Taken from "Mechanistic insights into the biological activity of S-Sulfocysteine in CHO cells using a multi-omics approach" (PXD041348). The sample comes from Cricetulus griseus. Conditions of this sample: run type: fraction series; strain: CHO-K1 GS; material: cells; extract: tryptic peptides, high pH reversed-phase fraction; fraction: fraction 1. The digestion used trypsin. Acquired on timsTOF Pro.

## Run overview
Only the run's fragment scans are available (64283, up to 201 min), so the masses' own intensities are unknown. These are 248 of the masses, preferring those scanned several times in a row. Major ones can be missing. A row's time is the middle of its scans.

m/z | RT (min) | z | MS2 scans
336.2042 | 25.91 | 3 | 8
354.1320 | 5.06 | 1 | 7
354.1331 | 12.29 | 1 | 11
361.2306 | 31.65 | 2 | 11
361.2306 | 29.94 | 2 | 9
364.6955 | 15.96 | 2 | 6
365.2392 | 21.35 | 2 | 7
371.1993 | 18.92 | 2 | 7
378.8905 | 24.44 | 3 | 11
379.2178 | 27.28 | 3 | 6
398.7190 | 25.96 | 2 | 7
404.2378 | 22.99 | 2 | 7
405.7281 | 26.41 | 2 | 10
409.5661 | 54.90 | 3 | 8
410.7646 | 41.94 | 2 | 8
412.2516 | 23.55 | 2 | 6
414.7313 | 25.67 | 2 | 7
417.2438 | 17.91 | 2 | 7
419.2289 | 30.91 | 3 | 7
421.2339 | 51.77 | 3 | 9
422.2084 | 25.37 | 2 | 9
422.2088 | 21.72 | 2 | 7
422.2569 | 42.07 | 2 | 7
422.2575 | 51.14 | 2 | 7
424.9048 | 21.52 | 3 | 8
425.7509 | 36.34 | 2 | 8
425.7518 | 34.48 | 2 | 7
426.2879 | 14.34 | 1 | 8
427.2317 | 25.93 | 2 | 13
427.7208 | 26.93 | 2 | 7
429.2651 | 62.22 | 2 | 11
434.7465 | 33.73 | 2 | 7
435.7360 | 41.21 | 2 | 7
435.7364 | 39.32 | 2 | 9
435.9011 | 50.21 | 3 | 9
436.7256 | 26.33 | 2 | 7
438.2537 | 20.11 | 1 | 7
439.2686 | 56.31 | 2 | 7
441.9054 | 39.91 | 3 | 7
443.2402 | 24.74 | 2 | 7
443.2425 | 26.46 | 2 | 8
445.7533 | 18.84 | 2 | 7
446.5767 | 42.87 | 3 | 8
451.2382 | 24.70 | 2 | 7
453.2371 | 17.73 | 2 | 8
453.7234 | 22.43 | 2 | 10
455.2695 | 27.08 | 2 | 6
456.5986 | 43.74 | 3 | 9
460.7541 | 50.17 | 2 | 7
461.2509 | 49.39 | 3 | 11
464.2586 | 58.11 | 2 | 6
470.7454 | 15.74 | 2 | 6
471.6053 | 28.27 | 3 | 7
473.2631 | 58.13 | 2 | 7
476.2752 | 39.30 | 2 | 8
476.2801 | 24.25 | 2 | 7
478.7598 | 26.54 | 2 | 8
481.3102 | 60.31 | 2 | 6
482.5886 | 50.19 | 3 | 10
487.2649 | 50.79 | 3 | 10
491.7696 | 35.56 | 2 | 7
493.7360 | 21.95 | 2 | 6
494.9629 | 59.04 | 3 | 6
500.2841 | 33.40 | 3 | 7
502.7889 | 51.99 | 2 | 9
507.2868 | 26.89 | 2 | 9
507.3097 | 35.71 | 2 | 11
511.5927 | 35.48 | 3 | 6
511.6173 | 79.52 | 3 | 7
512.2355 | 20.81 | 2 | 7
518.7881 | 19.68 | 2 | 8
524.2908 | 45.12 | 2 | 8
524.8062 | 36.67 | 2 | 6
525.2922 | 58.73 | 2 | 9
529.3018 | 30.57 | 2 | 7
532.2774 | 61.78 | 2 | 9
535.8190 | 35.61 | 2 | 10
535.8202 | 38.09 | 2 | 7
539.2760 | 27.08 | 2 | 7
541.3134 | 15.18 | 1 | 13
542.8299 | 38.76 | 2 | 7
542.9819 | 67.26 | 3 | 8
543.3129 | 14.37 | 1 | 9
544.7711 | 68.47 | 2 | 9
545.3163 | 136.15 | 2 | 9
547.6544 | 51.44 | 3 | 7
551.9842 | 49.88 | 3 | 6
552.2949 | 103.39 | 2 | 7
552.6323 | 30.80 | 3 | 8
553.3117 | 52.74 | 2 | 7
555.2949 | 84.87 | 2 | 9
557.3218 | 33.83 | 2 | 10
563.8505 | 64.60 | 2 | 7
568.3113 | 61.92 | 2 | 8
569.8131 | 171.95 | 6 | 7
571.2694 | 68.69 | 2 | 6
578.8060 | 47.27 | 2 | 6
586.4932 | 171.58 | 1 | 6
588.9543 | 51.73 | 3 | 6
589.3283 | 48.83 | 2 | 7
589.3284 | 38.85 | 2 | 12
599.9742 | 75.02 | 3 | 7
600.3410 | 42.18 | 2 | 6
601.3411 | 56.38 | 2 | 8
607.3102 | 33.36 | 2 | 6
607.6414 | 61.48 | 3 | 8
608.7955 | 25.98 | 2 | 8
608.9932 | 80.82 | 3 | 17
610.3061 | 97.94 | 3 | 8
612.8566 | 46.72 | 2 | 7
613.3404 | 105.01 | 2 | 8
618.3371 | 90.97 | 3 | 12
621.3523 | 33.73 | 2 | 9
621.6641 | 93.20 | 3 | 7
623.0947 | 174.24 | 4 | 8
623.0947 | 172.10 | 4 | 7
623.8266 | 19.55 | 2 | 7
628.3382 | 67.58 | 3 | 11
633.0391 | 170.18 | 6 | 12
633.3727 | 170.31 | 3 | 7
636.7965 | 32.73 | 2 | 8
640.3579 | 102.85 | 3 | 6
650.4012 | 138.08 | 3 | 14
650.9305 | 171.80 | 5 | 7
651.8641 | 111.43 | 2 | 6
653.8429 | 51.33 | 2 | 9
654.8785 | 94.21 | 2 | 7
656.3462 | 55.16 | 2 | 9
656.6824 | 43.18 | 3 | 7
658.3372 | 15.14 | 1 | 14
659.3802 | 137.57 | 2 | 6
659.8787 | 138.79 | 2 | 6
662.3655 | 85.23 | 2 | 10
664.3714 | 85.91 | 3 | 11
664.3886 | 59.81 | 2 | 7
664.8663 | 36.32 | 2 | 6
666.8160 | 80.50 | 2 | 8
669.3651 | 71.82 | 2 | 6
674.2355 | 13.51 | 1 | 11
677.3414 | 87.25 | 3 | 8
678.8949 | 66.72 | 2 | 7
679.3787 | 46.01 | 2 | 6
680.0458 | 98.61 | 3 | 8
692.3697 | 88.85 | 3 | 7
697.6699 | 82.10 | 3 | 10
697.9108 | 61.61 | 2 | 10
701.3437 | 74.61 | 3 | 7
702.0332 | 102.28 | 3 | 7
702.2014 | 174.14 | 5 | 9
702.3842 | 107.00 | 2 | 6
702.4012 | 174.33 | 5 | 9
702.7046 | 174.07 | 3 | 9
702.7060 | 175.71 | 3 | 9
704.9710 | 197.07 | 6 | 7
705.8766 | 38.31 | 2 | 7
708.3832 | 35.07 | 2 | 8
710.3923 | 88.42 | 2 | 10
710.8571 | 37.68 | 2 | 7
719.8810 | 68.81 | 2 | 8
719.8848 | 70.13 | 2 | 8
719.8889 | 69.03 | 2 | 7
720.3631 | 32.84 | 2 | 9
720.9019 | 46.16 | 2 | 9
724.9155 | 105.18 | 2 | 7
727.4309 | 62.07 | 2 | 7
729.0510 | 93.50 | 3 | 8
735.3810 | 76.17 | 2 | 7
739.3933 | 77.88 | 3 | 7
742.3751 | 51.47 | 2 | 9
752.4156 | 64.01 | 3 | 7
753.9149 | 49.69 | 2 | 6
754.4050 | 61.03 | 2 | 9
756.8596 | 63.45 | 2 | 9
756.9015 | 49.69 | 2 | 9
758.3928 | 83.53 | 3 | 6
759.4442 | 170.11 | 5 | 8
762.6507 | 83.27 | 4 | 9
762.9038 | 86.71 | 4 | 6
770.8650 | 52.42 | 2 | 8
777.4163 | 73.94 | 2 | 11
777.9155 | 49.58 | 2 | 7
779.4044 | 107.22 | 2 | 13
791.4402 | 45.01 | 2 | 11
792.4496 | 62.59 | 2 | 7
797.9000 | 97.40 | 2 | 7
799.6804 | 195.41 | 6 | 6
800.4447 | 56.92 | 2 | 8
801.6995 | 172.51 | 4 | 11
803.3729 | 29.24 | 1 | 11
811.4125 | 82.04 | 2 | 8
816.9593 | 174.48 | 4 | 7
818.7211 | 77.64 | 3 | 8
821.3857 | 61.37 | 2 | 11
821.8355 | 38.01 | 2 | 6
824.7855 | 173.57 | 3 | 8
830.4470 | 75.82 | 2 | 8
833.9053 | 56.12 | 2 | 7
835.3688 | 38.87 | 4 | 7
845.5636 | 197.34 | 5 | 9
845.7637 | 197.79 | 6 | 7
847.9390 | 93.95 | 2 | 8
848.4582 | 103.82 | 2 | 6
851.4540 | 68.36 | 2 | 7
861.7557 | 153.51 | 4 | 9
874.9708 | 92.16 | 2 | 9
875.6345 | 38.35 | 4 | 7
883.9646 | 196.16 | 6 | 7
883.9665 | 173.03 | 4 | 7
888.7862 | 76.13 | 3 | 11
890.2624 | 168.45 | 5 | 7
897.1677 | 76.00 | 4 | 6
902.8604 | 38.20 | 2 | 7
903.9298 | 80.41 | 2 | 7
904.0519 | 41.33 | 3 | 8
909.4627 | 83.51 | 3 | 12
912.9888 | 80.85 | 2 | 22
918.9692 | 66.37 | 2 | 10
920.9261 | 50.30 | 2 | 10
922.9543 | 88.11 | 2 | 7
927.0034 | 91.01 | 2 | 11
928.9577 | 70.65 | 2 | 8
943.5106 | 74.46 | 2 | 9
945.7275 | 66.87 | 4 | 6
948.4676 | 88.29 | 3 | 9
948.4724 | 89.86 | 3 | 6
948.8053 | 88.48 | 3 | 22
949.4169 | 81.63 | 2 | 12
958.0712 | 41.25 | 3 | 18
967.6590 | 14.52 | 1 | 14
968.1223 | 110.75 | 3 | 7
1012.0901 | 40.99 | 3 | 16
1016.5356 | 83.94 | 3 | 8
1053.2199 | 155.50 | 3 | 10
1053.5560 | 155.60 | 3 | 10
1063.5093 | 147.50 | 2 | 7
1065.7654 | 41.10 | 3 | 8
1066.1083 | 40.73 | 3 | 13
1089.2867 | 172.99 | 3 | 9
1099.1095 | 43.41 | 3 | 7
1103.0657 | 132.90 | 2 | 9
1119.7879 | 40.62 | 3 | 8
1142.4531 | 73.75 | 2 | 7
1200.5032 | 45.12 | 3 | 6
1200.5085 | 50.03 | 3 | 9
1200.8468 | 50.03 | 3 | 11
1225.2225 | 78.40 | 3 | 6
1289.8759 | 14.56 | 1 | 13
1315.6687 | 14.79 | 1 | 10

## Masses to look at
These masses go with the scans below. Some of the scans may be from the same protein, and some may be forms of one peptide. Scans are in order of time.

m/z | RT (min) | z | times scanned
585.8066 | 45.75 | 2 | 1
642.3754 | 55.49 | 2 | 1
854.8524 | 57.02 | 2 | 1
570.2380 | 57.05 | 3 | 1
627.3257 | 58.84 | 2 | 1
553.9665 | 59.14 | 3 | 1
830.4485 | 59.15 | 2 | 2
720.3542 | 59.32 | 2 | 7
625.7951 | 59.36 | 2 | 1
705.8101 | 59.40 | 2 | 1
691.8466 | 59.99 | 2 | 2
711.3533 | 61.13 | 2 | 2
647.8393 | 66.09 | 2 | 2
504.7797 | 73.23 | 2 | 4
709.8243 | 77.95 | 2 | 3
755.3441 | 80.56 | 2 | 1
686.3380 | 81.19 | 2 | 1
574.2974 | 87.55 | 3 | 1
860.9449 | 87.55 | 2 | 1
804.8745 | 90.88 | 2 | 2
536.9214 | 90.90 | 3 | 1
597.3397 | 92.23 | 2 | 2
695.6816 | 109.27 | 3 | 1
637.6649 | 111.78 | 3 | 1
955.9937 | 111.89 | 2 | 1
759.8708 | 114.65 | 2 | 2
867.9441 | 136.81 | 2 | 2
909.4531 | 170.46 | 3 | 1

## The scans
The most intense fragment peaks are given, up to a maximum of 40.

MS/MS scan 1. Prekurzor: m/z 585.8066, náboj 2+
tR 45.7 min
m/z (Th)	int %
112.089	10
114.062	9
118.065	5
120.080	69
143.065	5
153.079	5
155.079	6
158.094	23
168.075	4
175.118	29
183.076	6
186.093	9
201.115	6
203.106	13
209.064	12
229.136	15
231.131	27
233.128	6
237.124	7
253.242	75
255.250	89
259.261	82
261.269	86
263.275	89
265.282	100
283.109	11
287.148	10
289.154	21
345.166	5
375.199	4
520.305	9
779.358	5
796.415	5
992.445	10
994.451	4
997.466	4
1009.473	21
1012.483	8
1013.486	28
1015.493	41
Putative IDs:
1) (+304.21)-SQFEEAR | 90%
Protein: Probable inactive tRNA-specific adenosine deaminase-like protein 3 isoform X1 (Adat3, A0A9J7GZI0)
Peak identities: y1 (175.12) | y3 (375.20) | y6 (779.36) | b2 (520.31) | b4 (796.42) | y1-NH3 (158.09) | immonium F (120.08)

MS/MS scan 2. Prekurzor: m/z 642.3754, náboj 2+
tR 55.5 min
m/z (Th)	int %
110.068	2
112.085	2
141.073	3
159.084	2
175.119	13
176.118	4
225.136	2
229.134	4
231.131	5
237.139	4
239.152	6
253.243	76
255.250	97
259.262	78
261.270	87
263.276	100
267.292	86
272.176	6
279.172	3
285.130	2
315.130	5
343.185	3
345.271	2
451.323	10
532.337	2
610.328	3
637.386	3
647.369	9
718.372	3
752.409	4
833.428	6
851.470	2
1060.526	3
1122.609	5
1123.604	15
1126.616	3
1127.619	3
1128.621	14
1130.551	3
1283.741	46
Putative IDs:
1) (+304.21)-GAVDADK(+304.21) | 40%
2) none of these | 60%
Protein: Protein disulfide-isomerase A6 (Pdia6, A0A8C2MCQ6), if the peptide is right
Peak identities: y1 (451.32) | y3 (637.39) | y4 (752.41) | y5 (851.47) | b3 (532.34) | b4 (647.37) | b6 (833.43) | parent (1283.74)

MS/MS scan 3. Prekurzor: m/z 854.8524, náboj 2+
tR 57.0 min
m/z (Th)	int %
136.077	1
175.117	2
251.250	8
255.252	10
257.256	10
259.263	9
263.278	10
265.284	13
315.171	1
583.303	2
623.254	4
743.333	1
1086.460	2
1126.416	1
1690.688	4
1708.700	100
Putative IDs:
1) (+304.21)-YDC(+57.02)PMDNSSC(+57.02)R | 90%
Protein: Phosphatidylinositol 4-kinase type 2 (Pi4k2a, A0A8C2LMT4)
Peak identities: y1 (175.12) | y5 (623.25) | y9 (1126.42) | b2 (583.30) | b3 (743.33) | b6 (1086.46) | parent (1708.70) | immonium Y (136.08)

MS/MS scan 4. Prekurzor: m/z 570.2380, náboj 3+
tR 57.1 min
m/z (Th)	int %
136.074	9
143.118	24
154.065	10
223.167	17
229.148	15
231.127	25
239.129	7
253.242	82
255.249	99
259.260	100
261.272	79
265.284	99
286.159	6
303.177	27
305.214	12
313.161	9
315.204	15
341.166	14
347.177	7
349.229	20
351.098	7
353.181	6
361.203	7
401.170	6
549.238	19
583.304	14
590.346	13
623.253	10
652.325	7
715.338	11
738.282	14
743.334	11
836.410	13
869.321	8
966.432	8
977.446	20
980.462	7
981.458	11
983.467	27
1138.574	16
The same neutral mass as scan 3, in a different charge state and at about the same time. Shared peaks include scan 3's b2, b3 and y5.
Putative IDs:
1) (+304.21)-YDC(+57.02)PMDNSSC(+57.02)R | 90%
Protein: Phosphatidylinositol 4-kinase type 2 (Pi4k2a, A0A8C2LMT4)
Peak identities: y5 (623.25) | y6 (738.28) | y7 (869.32) | b2 (583.30) | b3 (743.33) | a3 (715.34) | immonium Y (136.07) | tag ion (305.21)

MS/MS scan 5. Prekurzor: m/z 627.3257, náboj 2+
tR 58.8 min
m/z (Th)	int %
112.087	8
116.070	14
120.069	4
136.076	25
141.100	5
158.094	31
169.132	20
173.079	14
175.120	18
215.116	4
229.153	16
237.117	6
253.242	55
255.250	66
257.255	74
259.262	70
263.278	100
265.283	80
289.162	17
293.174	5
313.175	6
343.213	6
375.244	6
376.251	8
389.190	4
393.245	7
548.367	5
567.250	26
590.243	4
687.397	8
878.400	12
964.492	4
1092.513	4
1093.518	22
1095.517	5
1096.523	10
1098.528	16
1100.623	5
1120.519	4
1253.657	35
Putative IDs:
1) (+304.21)-APVDYDGGR | 98%
Protein: Protein disulfide-isomerase A6 (Pdia6, A0A8C2MCQ6)
Peak identities: y1 (175.12) | y3 (289.16) | y5 (567.25) | y8 (878.40) | b1 (376.25) | b4 (687.40) | y1-NH3 (158.09) | y2-NH3 (215.12) | immonium R-NH3 (112.09) | immonium Y (136.08)

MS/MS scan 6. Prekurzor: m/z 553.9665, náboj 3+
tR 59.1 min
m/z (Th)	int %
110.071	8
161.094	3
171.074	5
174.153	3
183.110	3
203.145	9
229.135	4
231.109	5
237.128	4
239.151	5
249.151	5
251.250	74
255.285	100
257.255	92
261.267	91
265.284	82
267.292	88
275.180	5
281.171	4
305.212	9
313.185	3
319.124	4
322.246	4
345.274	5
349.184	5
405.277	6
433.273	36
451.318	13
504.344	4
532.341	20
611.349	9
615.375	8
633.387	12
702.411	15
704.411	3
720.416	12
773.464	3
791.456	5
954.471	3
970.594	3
Putative IDs:
1) (+304.21)-QVTSAEEC(+57.02)K(+304.21) | 99%
Protein: Transportin-3 (Tnpo3, G3GZ54)
Peak identities: y1 (451.32) | y2 (611.35) | b1 (433.27) | b2 (532.34) | b3 (633.39) | b4 (720.42) | b5 (791.46) | b3-H2O (615.38) | b4-H2O (702.41) | a1 (405.28) | a2 (504.34) | tag ion (305.21)

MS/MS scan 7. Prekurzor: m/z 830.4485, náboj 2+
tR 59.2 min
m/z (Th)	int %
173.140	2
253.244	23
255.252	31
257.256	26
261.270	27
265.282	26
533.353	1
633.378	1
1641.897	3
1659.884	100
Putative IDs:
1) (+304.21)-QVTSAEEC(+57.02)K(+304.21) | 60%
2) none of these | 40%
Protein: Transportin-3 (Tnpo3, G3GZ54), if the peptide is right
Peak identities: b3 (633.38) | parent (1659.88)

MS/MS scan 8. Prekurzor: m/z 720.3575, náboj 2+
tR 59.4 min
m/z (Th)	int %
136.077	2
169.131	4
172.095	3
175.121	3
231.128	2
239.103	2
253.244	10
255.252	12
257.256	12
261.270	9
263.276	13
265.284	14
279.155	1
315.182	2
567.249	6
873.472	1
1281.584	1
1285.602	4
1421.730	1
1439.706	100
Compared with scan 5, the neutral mass is about 186.06 Da heavier. Shared peaks include scan 5's y1 and y5. Shifted by that mass: that scan's b4 to 873.47 (b6 here).
Putative IDs:
1) (+304.21)-GEAPVDYDGGR | 60%
2) none of these | 40%
Protein: Protein disulfide-isomerase A6 (Pdia6, A0A8C2MCQ6), if the peptide is right
Peak identities: y1 (175.12) | y5 (567.25) | b6 (873.47) | parent (1439.71) | immonium Y (136.08)

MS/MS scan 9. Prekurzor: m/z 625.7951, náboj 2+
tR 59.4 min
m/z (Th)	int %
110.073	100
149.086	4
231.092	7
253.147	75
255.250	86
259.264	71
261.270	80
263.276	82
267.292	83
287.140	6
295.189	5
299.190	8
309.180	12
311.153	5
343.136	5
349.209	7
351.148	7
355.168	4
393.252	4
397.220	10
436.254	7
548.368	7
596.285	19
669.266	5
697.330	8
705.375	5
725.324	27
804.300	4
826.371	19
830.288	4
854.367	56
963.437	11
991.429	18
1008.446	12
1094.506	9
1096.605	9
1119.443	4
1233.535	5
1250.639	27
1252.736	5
Putative IDs:
1) (+304.21)-MC(+57.02)EEHQL | 95%
Protein: Protein disulfide-isomerase A6 (Pdia6, A0A8C2MCQ6)
Peak identities: y3 (397.22) | b1 (436.25) | b2 (596.29) | b3 (725.32) | b4 (854.37) | b5 (991.43) | a3 (697.33) | a4 (826.37) | a5 (963.44) | immonium H (110.07)

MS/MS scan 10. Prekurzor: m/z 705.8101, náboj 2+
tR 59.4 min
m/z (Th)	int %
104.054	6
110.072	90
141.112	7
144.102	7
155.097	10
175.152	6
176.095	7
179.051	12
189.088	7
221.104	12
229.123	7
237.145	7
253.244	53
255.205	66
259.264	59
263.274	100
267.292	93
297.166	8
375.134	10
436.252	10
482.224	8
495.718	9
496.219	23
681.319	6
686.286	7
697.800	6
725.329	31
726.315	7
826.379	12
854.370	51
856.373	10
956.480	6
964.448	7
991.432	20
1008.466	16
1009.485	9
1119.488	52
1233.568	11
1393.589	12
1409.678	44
Compared with scan 9, the neutral mass is about 160.03 Da heavier. Recurring here: scan 9's b1, b3, b4 and b5.
Putative IDs:
1) (+304.21)-MC(+57.02)EEHQLC(+57.02) | 98%
Protein: Protein disulfide-isomerase A6 (Pdia6, A0A8C2MCQ6)
Peak identities: y1 (179.05) | y5 (686.29) | b1 (436.25) | b3 (725.33) | b4 (854.37) | b5 (991.43) | b5++ (496.22) | b6 (1119.49) | a4 (826.38) | immonium M (104.05) | immonium H (110.07)

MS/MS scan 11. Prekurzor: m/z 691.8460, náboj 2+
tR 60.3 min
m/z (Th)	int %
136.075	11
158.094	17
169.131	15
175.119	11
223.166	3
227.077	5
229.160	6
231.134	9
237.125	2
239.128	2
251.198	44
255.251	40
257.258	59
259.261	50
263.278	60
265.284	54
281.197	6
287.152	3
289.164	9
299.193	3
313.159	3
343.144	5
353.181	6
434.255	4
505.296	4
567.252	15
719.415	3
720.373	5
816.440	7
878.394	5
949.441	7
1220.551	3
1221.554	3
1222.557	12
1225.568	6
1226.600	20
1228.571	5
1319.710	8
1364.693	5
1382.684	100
Compared with scan 5, this peptide measures about 129.04 Da heavier. Recurring here: scan 5's y1, y3, y5 and y8. Moved by the same mass: scan 5's b1 to 505.30 (b2 here), b4 to 816.44 (b5 here).
Putative IDs:
1) (+304.21)-EAPVDYDGGR | 70%
2) none of these | 30%
Protein: Protein disulfide-isomerase A6 (Pdia6, A0A8C2MCQ6), if the peptide is right
Peak identities: y1 (175.12) | y3 (289.16) | y5 (567.25) | y8 (878.39) | y9 (949.44) | b1 (434.26) | b2 (505.30) | b5 (816.44) | y1-NH3 (158.09) | parent (1382.68) | immonium Y (136.08)

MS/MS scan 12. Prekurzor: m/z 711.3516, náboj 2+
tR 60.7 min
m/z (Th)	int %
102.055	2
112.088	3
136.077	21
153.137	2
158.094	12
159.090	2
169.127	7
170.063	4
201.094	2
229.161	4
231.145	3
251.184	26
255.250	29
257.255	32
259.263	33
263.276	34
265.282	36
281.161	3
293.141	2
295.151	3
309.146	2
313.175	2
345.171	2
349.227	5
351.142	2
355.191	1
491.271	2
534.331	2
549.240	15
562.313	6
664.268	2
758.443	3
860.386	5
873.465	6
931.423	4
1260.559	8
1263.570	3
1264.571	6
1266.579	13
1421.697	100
Putative IDs:
1) (+304.21)-GEAPVDYD(-18.01)GGR | 35%
2) none of these | 65%
Protein: Protein disulfide-isomerase A6 (Pdia6, A0A8C2MCQ6), if the peptide is right
Peak identities: y5 (549.24) | y6 (664.27) | y8 (860.39) | y9 (931.42) | b2 (491.27) | b3 (562.31) | b5 (758.44) | b6 (873.47) | y1-NH3 (158.09) | parent (1421.70) | immonium E (102.06) | immonium R-NH3 (112.09) | immonium Y (136.08)

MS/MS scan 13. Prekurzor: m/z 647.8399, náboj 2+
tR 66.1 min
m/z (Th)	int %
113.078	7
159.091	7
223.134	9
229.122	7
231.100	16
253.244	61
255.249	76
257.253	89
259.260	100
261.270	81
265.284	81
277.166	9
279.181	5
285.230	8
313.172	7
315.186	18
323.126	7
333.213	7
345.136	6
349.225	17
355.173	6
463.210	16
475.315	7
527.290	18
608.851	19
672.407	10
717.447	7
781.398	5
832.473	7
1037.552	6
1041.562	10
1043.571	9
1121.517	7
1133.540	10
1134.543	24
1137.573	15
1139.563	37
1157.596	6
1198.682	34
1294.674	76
Putative IDs:
1) (+304.21)-GILEDQC(+57.02)R | 90%
Protein: Probable inactive tRNA-specific adenosine deaminase-like protein 3 isoform X1 (Adat3, A0A9J7GZI0)
Peak identities: y3 (463.21) | b2 (475.32) | b4 (717.45) | b5 (832.47) | y5-H2O++ (345.14) | parent (1294.67)

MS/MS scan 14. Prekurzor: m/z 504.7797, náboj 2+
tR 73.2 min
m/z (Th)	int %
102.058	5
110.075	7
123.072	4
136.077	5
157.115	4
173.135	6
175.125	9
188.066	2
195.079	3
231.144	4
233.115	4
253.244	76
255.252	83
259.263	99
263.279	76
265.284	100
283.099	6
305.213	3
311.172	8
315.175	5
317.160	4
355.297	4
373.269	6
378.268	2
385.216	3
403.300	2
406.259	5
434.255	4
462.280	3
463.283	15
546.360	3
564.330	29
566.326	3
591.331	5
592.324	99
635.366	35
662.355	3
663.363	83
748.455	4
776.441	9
Putative IDs:
1) (+304.21)-TGEAIVD | 90%
Protein: Protein disulfide-isomerase A6 (Pdia6, A0A8C2MCQ6)
Peak identities: y2 (233.12) | b1 (406.26) | b2 (463.28) | b3 (592.32) | b4 (663.36) | b5 (776.44) | a1 (378.27) | a3 (564.33) | a4 (635.37) | a5 (748.46) | tag ion (305.21)

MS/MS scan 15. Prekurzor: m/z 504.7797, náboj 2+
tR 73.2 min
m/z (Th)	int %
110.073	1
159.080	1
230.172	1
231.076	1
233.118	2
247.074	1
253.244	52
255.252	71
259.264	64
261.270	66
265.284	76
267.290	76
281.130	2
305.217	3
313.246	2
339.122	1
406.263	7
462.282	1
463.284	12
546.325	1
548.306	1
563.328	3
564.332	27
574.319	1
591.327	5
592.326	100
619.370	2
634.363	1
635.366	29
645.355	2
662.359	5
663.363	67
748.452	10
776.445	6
Same precursor as scan 14 and at about the same time. Recurring here: that scan's b1, b2, b3, b4 and b5.
Putative IDs:
1) (+304.21)-TGEAIVD | 90%
Protein: Protein disulfide-isomerase A6 (Pdia6, A0A8C2MCQ6)
Peak identities: b1 (406.26) | b2 (463.28) | b3 (592.33) | b4 (663.36) | b5 (776.45) | b3-H2O (574.32) | b4-H2O (645.36) | a3 (564.33) | a4 (635.37) | a5 (748.45) | tag ion (305.22)

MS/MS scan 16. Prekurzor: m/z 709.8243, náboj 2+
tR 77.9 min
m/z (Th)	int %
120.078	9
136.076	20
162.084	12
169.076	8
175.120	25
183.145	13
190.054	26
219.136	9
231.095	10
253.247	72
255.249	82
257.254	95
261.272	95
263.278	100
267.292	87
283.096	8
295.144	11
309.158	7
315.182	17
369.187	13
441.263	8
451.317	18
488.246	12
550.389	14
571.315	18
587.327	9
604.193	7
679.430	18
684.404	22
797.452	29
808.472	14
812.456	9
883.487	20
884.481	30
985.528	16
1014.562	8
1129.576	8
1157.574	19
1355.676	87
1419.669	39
Putative IDs:
1) (+42.01)-M(+15.99)DETSPLVSPER | 90%
Protein: Phosphatidylinositol 4-kinase type 2 (Pi4k2a, A0A8C2LMT4)
Peak identities: y1 (175.12) | y4 (488.25) | y7 (797.45) | y8 (884.48) | y9 (985.53) | b1 (190.05) | b5-H2O (604.19)
Another precursor seems to contribute: (+304.21)-HELQANC(+57.02)YEEVK(+304.21) (3+), giving y1 (451.32) | y2 (550.39) | b2 (571.32) | y3 (679.43) | b3 (684.40) | y4 (808.47) | b4 (812.46) | b7 (1157.57)

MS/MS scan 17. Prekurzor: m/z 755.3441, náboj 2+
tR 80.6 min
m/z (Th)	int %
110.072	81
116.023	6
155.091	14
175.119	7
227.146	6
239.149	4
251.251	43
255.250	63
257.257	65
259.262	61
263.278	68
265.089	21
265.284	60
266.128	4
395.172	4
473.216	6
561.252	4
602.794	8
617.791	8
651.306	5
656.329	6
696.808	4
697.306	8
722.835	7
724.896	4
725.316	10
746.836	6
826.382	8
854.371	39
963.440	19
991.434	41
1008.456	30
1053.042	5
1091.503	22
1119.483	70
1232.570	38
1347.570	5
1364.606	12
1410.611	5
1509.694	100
Relative to scan 10, the neutral mass is about 99.07 Da heavier. The peaks in common include scan 10's b3, b4, b5 and b6.
Putative IDs:
1) (+304.21)-MC(+57.02)EEHQLC(+57.02)V | 98%
Protein: Protein disulfide-isomerase A6 (Pdia6, A0A8C2MCQ6)
Peak identities: y5 (656.33) | b3 (725.32) | b4 (854.37) | b5 (991.43) | b6 (1119.48) | b7 (1232.57) | b8++ (696.81) | a5 (963.44) | parent-NH3++ (746.84) | immonium H (110.07)

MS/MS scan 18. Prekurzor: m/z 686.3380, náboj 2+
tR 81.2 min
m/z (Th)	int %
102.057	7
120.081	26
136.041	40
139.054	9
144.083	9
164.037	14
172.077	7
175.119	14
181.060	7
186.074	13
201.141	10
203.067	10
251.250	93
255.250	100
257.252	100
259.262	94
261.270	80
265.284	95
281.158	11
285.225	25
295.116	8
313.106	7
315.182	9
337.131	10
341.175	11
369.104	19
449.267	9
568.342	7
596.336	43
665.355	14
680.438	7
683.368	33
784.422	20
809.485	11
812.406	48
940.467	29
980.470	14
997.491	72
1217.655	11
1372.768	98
Putative IDs:
1) (+304.21)-GSFSEQGINE | 99%
Protein: Protein disulfide-isomerase A6 (Pdia6, A0A8C2MCQ6)
Peak identities: b2 (449.27) | b3 (596.34) | b4 (683.37) | b5 (812.41) | b6 (940.47) | b7 (997.49) | b4-H2O (665.36) | b7-NH3 (980.47) | a3 (568.34) | immonium F (120.08)

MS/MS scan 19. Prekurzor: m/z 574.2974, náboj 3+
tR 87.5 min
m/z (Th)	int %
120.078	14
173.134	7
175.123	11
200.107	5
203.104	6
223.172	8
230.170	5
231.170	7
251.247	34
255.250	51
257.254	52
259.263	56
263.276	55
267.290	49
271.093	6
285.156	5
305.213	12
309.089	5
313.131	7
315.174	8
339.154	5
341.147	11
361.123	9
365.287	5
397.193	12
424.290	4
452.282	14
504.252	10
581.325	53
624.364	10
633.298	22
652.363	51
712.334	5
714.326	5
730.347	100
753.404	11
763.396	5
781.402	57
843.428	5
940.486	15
Putative IDs:
1) (+304.21)-FEAEPLPENTNR | 99%
Protein: Phosphatidylinositol 4-kinase type 2 (Pi4k2a, A0A8C2LMT4)
Peak identities: y4 (504.25) | y5 (633.30) | y6 (730.35) | y7 (843.43) | y8 (940.49) | b1 (452.28) | b2 (581.33) | b3 (652.36) | b4 (781.40) | y6-H2O (712.33) | b4-H2O (763.40) | a1 (424.29) | a3 (624.36) | internal PEN (341.15) | tag ion (305.21)

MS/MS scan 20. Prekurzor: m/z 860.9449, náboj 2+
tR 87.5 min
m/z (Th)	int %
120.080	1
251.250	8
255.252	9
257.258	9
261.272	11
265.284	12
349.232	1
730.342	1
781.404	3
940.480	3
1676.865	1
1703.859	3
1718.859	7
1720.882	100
Same neutral mass as scan 19, at another charge and at about the same time. The peaks in common include scan 19's b4, y6 and y8.
Putative IDs:
1) (+304.21)-FEAEPLPENTNR | 60%
2) none of these | 40%
Protein: Phosphatidylinositol 4-kinase type 2 (Pi4k2a, A0A8C2LMT4), if the peptide is right
Peak identities: y6 (730.34) | y8 (940.48) | b4 (781.40) | parent (1720.88) | immonium F (120.08)

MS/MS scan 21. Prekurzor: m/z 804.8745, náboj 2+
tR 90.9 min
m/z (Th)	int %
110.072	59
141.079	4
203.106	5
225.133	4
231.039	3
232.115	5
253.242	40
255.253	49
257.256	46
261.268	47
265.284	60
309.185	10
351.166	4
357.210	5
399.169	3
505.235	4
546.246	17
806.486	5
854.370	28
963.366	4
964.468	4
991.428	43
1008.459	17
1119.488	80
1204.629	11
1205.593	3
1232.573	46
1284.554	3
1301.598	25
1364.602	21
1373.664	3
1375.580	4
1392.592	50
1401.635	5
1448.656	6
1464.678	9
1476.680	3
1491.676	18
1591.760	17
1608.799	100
Compared with scan 17, this peptide measures about 99.06 Da heavier. Shared peaks include that scan's b4, b5, b6 and b7.
Putative IDs:
1) (+304.21)-MC(+57.02)EEHQLC(+57.02)VV | 98%
Protein: Protein disulfide-isomerase A6 (Pdia6, A0A8C2MCQ6)
Peak identities: b4 (854.37) | b5 (991.43) | b6 (1119.49) | b7 (1232.57) | b8 (1392.59) | b9 (1491.68) | b8-NH3 (1375.58) | a8 (1364.60) | immonium H (110.07)

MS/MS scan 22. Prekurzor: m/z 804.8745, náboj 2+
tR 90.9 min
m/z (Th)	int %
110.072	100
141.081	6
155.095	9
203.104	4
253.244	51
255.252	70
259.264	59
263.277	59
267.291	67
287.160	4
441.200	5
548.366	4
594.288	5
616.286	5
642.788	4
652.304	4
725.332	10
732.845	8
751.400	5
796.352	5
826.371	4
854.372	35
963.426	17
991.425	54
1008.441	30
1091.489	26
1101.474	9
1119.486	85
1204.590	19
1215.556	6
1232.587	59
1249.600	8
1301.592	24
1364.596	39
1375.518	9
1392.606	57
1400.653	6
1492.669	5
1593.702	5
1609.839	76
The same precursor as scan 21 and at about the same time. The peaks in common include that scan's b4, b5, b6, b7 and b8.
Putative IDs:
1) (+304.21)-MC(+57.02)EEHQLC(+57.02)VV | 98%
Protein: Protein disulfide-isomerase A6 (Pdia6, A0A8C2MCQ6)
Peak identities: b3 (725.33) | b4 (854.37) | b5 (991.43) | b6 (1119.49) | b7 (1232.59) | b8 (1392.61) | b6-H2O (1101.47) | b7-NH3 (1215.56) | a6 (1091.49) | parent-NH3++ (796.35) | immonium H (110.07)

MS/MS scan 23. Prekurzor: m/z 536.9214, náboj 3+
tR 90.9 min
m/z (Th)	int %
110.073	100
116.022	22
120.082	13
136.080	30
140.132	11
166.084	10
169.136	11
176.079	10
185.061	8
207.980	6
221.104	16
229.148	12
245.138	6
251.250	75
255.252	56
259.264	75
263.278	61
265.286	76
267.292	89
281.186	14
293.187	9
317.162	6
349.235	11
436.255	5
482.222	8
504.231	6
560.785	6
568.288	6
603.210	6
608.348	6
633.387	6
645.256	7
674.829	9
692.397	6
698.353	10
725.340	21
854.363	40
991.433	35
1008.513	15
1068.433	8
Putative IDs:
1) (+304.21)-MC(+57.02)EEHQLC(+57.02)VV | 40%
2) none of these | 60%
Protein: Protein disulfide-isomerase A6 (Pdia6, A0A8C2MCQ6), if the peptide is right
Peak identities: b1 (436.26) | b3 (725.34) | b4 (854.36) | b5 (991.43) | a2 (568.29) | immonium H (110.07)

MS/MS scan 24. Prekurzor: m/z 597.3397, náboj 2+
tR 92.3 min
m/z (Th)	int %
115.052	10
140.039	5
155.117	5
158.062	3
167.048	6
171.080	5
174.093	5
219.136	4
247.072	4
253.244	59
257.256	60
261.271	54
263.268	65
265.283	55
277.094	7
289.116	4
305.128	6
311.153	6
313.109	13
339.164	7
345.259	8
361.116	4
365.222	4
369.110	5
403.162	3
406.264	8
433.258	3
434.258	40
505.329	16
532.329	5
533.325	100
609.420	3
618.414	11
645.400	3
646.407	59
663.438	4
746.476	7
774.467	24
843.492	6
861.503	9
Putative IDs:
1) (+304.21)-EVIQSNSL | 99%
Protein: Protein disulfide-isomerase A6 (Pdia6, A0A8C2MCQ6)
Peak identities: y2 (219.14) | b1 (434.26) | b2 (533.33) | b3 (646.41) | b4 (774.47) | b5 (861.50) | b5-H2O (843.49) | a1 (406.26) | a2 (505.33) | a3 (618.41) | a4 (746.48) | internal SNS (289.12)

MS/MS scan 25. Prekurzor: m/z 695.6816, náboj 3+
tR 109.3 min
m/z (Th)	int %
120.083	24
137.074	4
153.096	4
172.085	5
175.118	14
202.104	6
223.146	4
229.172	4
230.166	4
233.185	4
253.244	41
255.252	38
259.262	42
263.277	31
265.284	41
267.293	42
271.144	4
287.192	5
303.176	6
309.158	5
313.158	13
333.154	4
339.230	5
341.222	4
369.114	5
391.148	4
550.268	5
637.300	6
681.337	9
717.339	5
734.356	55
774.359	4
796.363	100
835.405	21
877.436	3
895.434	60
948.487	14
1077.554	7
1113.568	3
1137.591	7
Putative IDs:
1) (+304.21)-SSSDDVIELTPSNFNR | 99%
Protein: Protein disulfide-isomerase A6 (Pdia6, A0A8C2MCQ6)
Peak identities: y1 (175.12) | y4 (550.27) | y5 (637.30) | y6 (734.36) | y7 (835.41) | y8 (948.49) | b4 (681.34) | b5 (796.36) | b6 (895.43) | y6-NH3 (717.34) | immonium F (120.08)

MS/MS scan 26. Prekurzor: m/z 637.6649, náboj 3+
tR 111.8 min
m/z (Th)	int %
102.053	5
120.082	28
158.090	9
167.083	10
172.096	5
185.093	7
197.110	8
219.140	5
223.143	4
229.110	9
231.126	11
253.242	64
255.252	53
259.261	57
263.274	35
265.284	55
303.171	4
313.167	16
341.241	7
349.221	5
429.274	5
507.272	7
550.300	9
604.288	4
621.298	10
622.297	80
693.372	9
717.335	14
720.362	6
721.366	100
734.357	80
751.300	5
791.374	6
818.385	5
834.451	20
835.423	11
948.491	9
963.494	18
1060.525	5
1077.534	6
Putative IDs:
1) (+304.21)-SDDVIELTPSNFNR | 90%
Protein: Protein disulfide-isomerase A6 (Pdia6, A0A8C2MCQ6)
Peak identities: y6 (734.36) | y8 (948.49) | y9 (1077.53) | b2 (507.27) | b3 (622.30) | b4 (721.37) | b5 (834.45) | b6 (963.49) | y1-NH3 (158.09) | y6-NH3 (717.34) | y7-NH3 (818.39) | b3-H2O (604.29) | a4 (693.37) | internal PS-H2O (167.08) | internal PS (185.09) | immonium F (120.08)

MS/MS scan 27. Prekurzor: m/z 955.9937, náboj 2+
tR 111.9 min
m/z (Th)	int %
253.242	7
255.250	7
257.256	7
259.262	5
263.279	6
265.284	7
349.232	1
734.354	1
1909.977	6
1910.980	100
Putative IDs:
1) (+304.21)-SDDVIELTPSNFNR | 60%
2) none of these | 40%
Protein: Protein disulfide-isomerase A6 (Pdia6, A0A8C2MCQ6), if the peptide is right
Peak identities: y6 (734.35) | parent (1910.98)

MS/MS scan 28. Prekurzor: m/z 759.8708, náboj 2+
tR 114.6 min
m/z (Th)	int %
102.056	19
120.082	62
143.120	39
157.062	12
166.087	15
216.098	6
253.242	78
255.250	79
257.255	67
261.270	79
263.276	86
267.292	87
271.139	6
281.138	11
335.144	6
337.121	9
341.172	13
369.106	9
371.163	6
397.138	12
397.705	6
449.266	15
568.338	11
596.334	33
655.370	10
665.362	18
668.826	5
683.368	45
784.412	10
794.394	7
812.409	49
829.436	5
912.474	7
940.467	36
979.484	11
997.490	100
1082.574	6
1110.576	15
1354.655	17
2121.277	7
Compared with scan 18, the neutral mass is about 147.07 Da heavier. Recurring here: scan 18's b2, b3, b4, b5, b6 and b7.
Putative IDs:
1) (+304.21)-GSFSEQGINEF | 99%
Protein: Protein disulfide-isomerase A6 (Pdia6, A0A8C2MCQ6)
Peak identities: y1 (166.09) | b2 (449.27) | b3 (596.33) | b4 (683.37) | b5 (812.41) | b6 (940.47) | b7 (997.49) | b8 (1110.58) | b4-H2O (665.36) | b5-H2O (794.39) | b7-H2O (979.48) | a3 (568.34) | a4 (655.37) | a5 (784.41) | a6 (912.47) | a8 (1082.57) | immonium E (102.06) | immonium F (120.08)

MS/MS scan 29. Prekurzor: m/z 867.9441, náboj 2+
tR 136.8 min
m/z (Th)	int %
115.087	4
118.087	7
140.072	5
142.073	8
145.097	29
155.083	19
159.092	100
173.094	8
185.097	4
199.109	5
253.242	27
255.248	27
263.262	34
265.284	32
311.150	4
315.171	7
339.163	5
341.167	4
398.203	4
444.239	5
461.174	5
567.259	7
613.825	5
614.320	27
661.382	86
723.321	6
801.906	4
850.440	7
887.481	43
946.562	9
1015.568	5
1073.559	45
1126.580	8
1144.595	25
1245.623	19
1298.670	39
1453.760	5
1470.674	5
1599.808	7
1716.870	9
Putative IDs:
1) (+304.21)-NLEPEWATAATEV | 99%
Protein: Protein disulfide-isomerase A6 (Pdia6, A0A8C2MCQ6)
Peak identities: y1 (118.09) | b3 (661.38) | b5 (887.48) | b6 (1073.56) | b7 (1144.60) | b7-H2O (1126.58) | b9-H2O (1298.67) | b12-H2O (1599.81) | internal AT-CO (145.10) | internal AT-H2O (155.08) | internal AT (173.09) | immonium W (159.09)

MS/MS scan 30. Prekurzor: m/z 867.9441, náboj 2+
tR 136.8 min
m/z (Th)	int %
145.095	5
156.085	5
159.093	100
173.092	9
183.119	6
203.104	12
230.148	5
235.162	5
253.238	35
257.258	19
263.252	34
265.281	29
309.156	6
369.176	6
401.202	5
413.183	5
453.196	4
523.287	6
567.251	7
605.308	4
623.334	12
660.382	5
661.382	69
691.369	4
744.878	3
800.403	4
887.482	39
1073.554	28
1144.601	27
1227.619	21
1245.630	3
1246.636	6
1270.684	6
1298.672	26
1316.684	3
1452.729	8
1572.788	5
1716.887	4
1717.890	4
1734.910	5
Same precursor as scan 29 and at about the same time. Shared peaks include that scan's b3, b5, b6 and b7.
Putative IDs:
1) (+304.21)-NLEPEWATAATEV | 99%
Protein: Protein disulfide-isomerase A6 (Pdia6, A0A8C2MCQ6)
Peak identities: b3 (661.38) | b5 (887.48) | b6 (1073.55) | b7 (1144.60) | b8 (1245.63) | b9 (1316.68) | y4-H2O (401.20) | b8-H2O (1227.62) | b9-H2O (1298.67) | internal AT (173.09) | internal PEW (413.18) | immonium W (159.09)

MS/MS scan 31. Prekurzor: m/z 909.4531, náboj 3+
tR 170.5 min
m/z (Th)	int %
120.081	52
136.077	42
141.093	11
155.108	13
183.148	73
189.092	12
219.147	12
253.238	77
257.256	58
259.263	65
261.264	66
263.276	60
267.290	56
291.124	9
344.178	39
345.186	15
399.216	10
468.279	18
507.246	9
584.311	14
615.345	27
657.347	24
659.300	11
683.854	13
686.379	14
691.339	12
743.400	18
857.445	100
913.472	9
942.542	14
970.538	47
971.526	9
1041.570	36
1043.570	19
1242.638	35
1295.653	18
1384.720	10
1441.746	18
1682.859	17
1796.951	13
Putative IDs:
1) (+304.21)-YFAGNLASGGAAGATSLC(+57.02)FVYPLD | 99%
Protein: ADP/ATP translocase (Slc25a5, A0A8C2LJ81)
Peak identities: y3 (344.18) | y4 (507.25) | b1 (468.28) | b2 (615.35) | b3 (686.38) | b4 (743.40) | b5 (857.45) | b6 (970.54) | b7 (1041.57) | b10 (1242.64) | b12 (1384.72) | b13 (1441.75) | b11-H2O (1295.65) | b16-H2O (1682.86) | a6 (942.54) | immonium F (120.08) | immonium Y (136.08)

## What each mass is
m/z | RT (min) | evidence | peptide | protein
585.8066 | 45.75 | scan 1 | (+304.21)-SQFEEAR | Adat3
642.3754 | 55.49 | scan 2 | (+304.21)-GAVDADK(+304.21) (only a guess) | Pdia6, if the peptide is right
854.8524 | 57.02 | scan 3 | (+304.21)-YDC(+57.02)PMDNSSC(+57.02)R | Pi4k2a
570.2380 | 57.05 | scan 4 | (+304.21)-YDC(+57.02)PMDNSSC(+57.02)R | Pi4k2a
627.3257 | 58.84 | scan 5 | (+304.21)-APVDYDGGR | Pdia6
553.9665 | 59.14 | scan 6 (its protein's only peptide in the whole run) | (+304.21)-QVTSAEEC(+57.02)K(+304.21) | Tnpo3 (rests on one peptide)
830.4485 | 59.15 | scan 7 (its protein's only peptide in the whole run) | (+304.21)-QVTSAEEC(+57.02)K(+304.21) (uncertain) | Tnpo3, if the peptide is right (rests on one peptide)
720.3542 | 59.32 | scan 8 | (+304.21)-GEAPVDYDGGR (uncertain) | Pdia6, if the peptide is right
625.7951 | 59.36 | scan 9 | (+304.21)-MC(+57.02)EEHQL | Pdia6
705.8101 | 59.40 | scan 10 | (+304.21)-MC(+57.02)EEHQLC(+57.02) | Pdia6
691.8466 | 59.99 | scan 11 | (+304.21)-EAPVDYDGGR (uncertain) | Pdia6, if the peptide is right
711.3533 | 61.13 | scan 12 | (+304.21)-GEAPVDYD(-18.01)GGR (only a guess) | Pdia6, if the peptide is right
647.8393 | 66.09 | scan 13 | (+304.21)-GILEDQC(+57.02)R | Adat3
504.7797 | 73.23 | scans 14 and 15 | (+304.21)-TGEAIVD | Pdia6
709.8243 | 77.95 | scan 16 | (+42.01)-M(+15.99)DETSPLVSPER | Pi4k2a
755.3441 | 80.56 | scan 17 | (+304.21)-MC(+57.02)EEHQLC(+57.02)V | Pdia6
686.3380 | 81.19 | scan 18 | (+304.21)-GSFSEQGINE | Pdia6
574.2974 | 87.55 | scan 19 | (+304.21)-FEAEPLPENTNR | Pi4k2a
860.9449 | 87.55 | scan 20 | (+304.21)-FEAEPLPENTNR (uncertain) | Pi4k2a, if the peptide is right
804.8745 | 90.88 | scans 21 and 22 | (+304.21)-MC(+57.02)EEHQLC(+57.02)VV | Pdia6
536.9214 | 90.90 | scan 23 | (+304.21)-MC(+57.02)EEHQLC(+57.02)VV (only a guess) | Pdia6, if the peptide is right
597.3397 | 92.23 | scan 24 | (+304.21)-EVIQSNSL | Pdia6
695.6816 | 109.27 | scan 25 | (+304.21)-SSSDDVIELTPSNFNR | Pdia6
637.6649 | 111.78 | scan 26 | (+304.21)-SDDVIELTPSNFNR | Pdia6
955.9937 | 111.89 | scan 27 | (+304.21)-SDDVIELTPSNFNR (uncertain) | Pdia6, if the peptide is right
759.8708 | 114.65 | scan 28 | (+304.21)-GSFSEQGINEF | Pdia6
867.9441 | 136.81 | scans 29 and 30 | (+304.21)-NLEPEWATAATEV | Pdia6
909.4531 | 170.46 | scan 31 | (+304.21)-YFAGNLASGGAAGATSLC(+57.02)FVYPLD | Slc25a5

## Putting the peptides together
- Scans 1 and 13: 2 peptides of Probable inactive tRNA-specific adenosine deaminase-like protein 3 isoform X1 (Adat3, A0A9J7GZI0). These scans cover residues 154-160 and 355-362 of its 368 residues.
- Scans 3, 4, 16 and 19: 3 peptides of Phosphatidylinositol 4-kinase type 2 (Pi4k2a, A0A8C2LMT4). These scans cover residues 1-12, 276-287 and 317-327 of its 478 residues. Scan 20 may belong here too.
- Scans 5, 9, 10, 14, 15, 17, 18, 21, 22, 24, 25, 26, 28, 29 and 30: 12 peptides of Protein disulfide-isomerase A6 (Pdia6, A0A8C2MCQ6). These scans cover residues 27-50, 124-130, 200-212, 253-261, 295-304 and 379-389 of its 445 residues. Scans 2, 8, 11, 12, 23 and 27 may belong here too.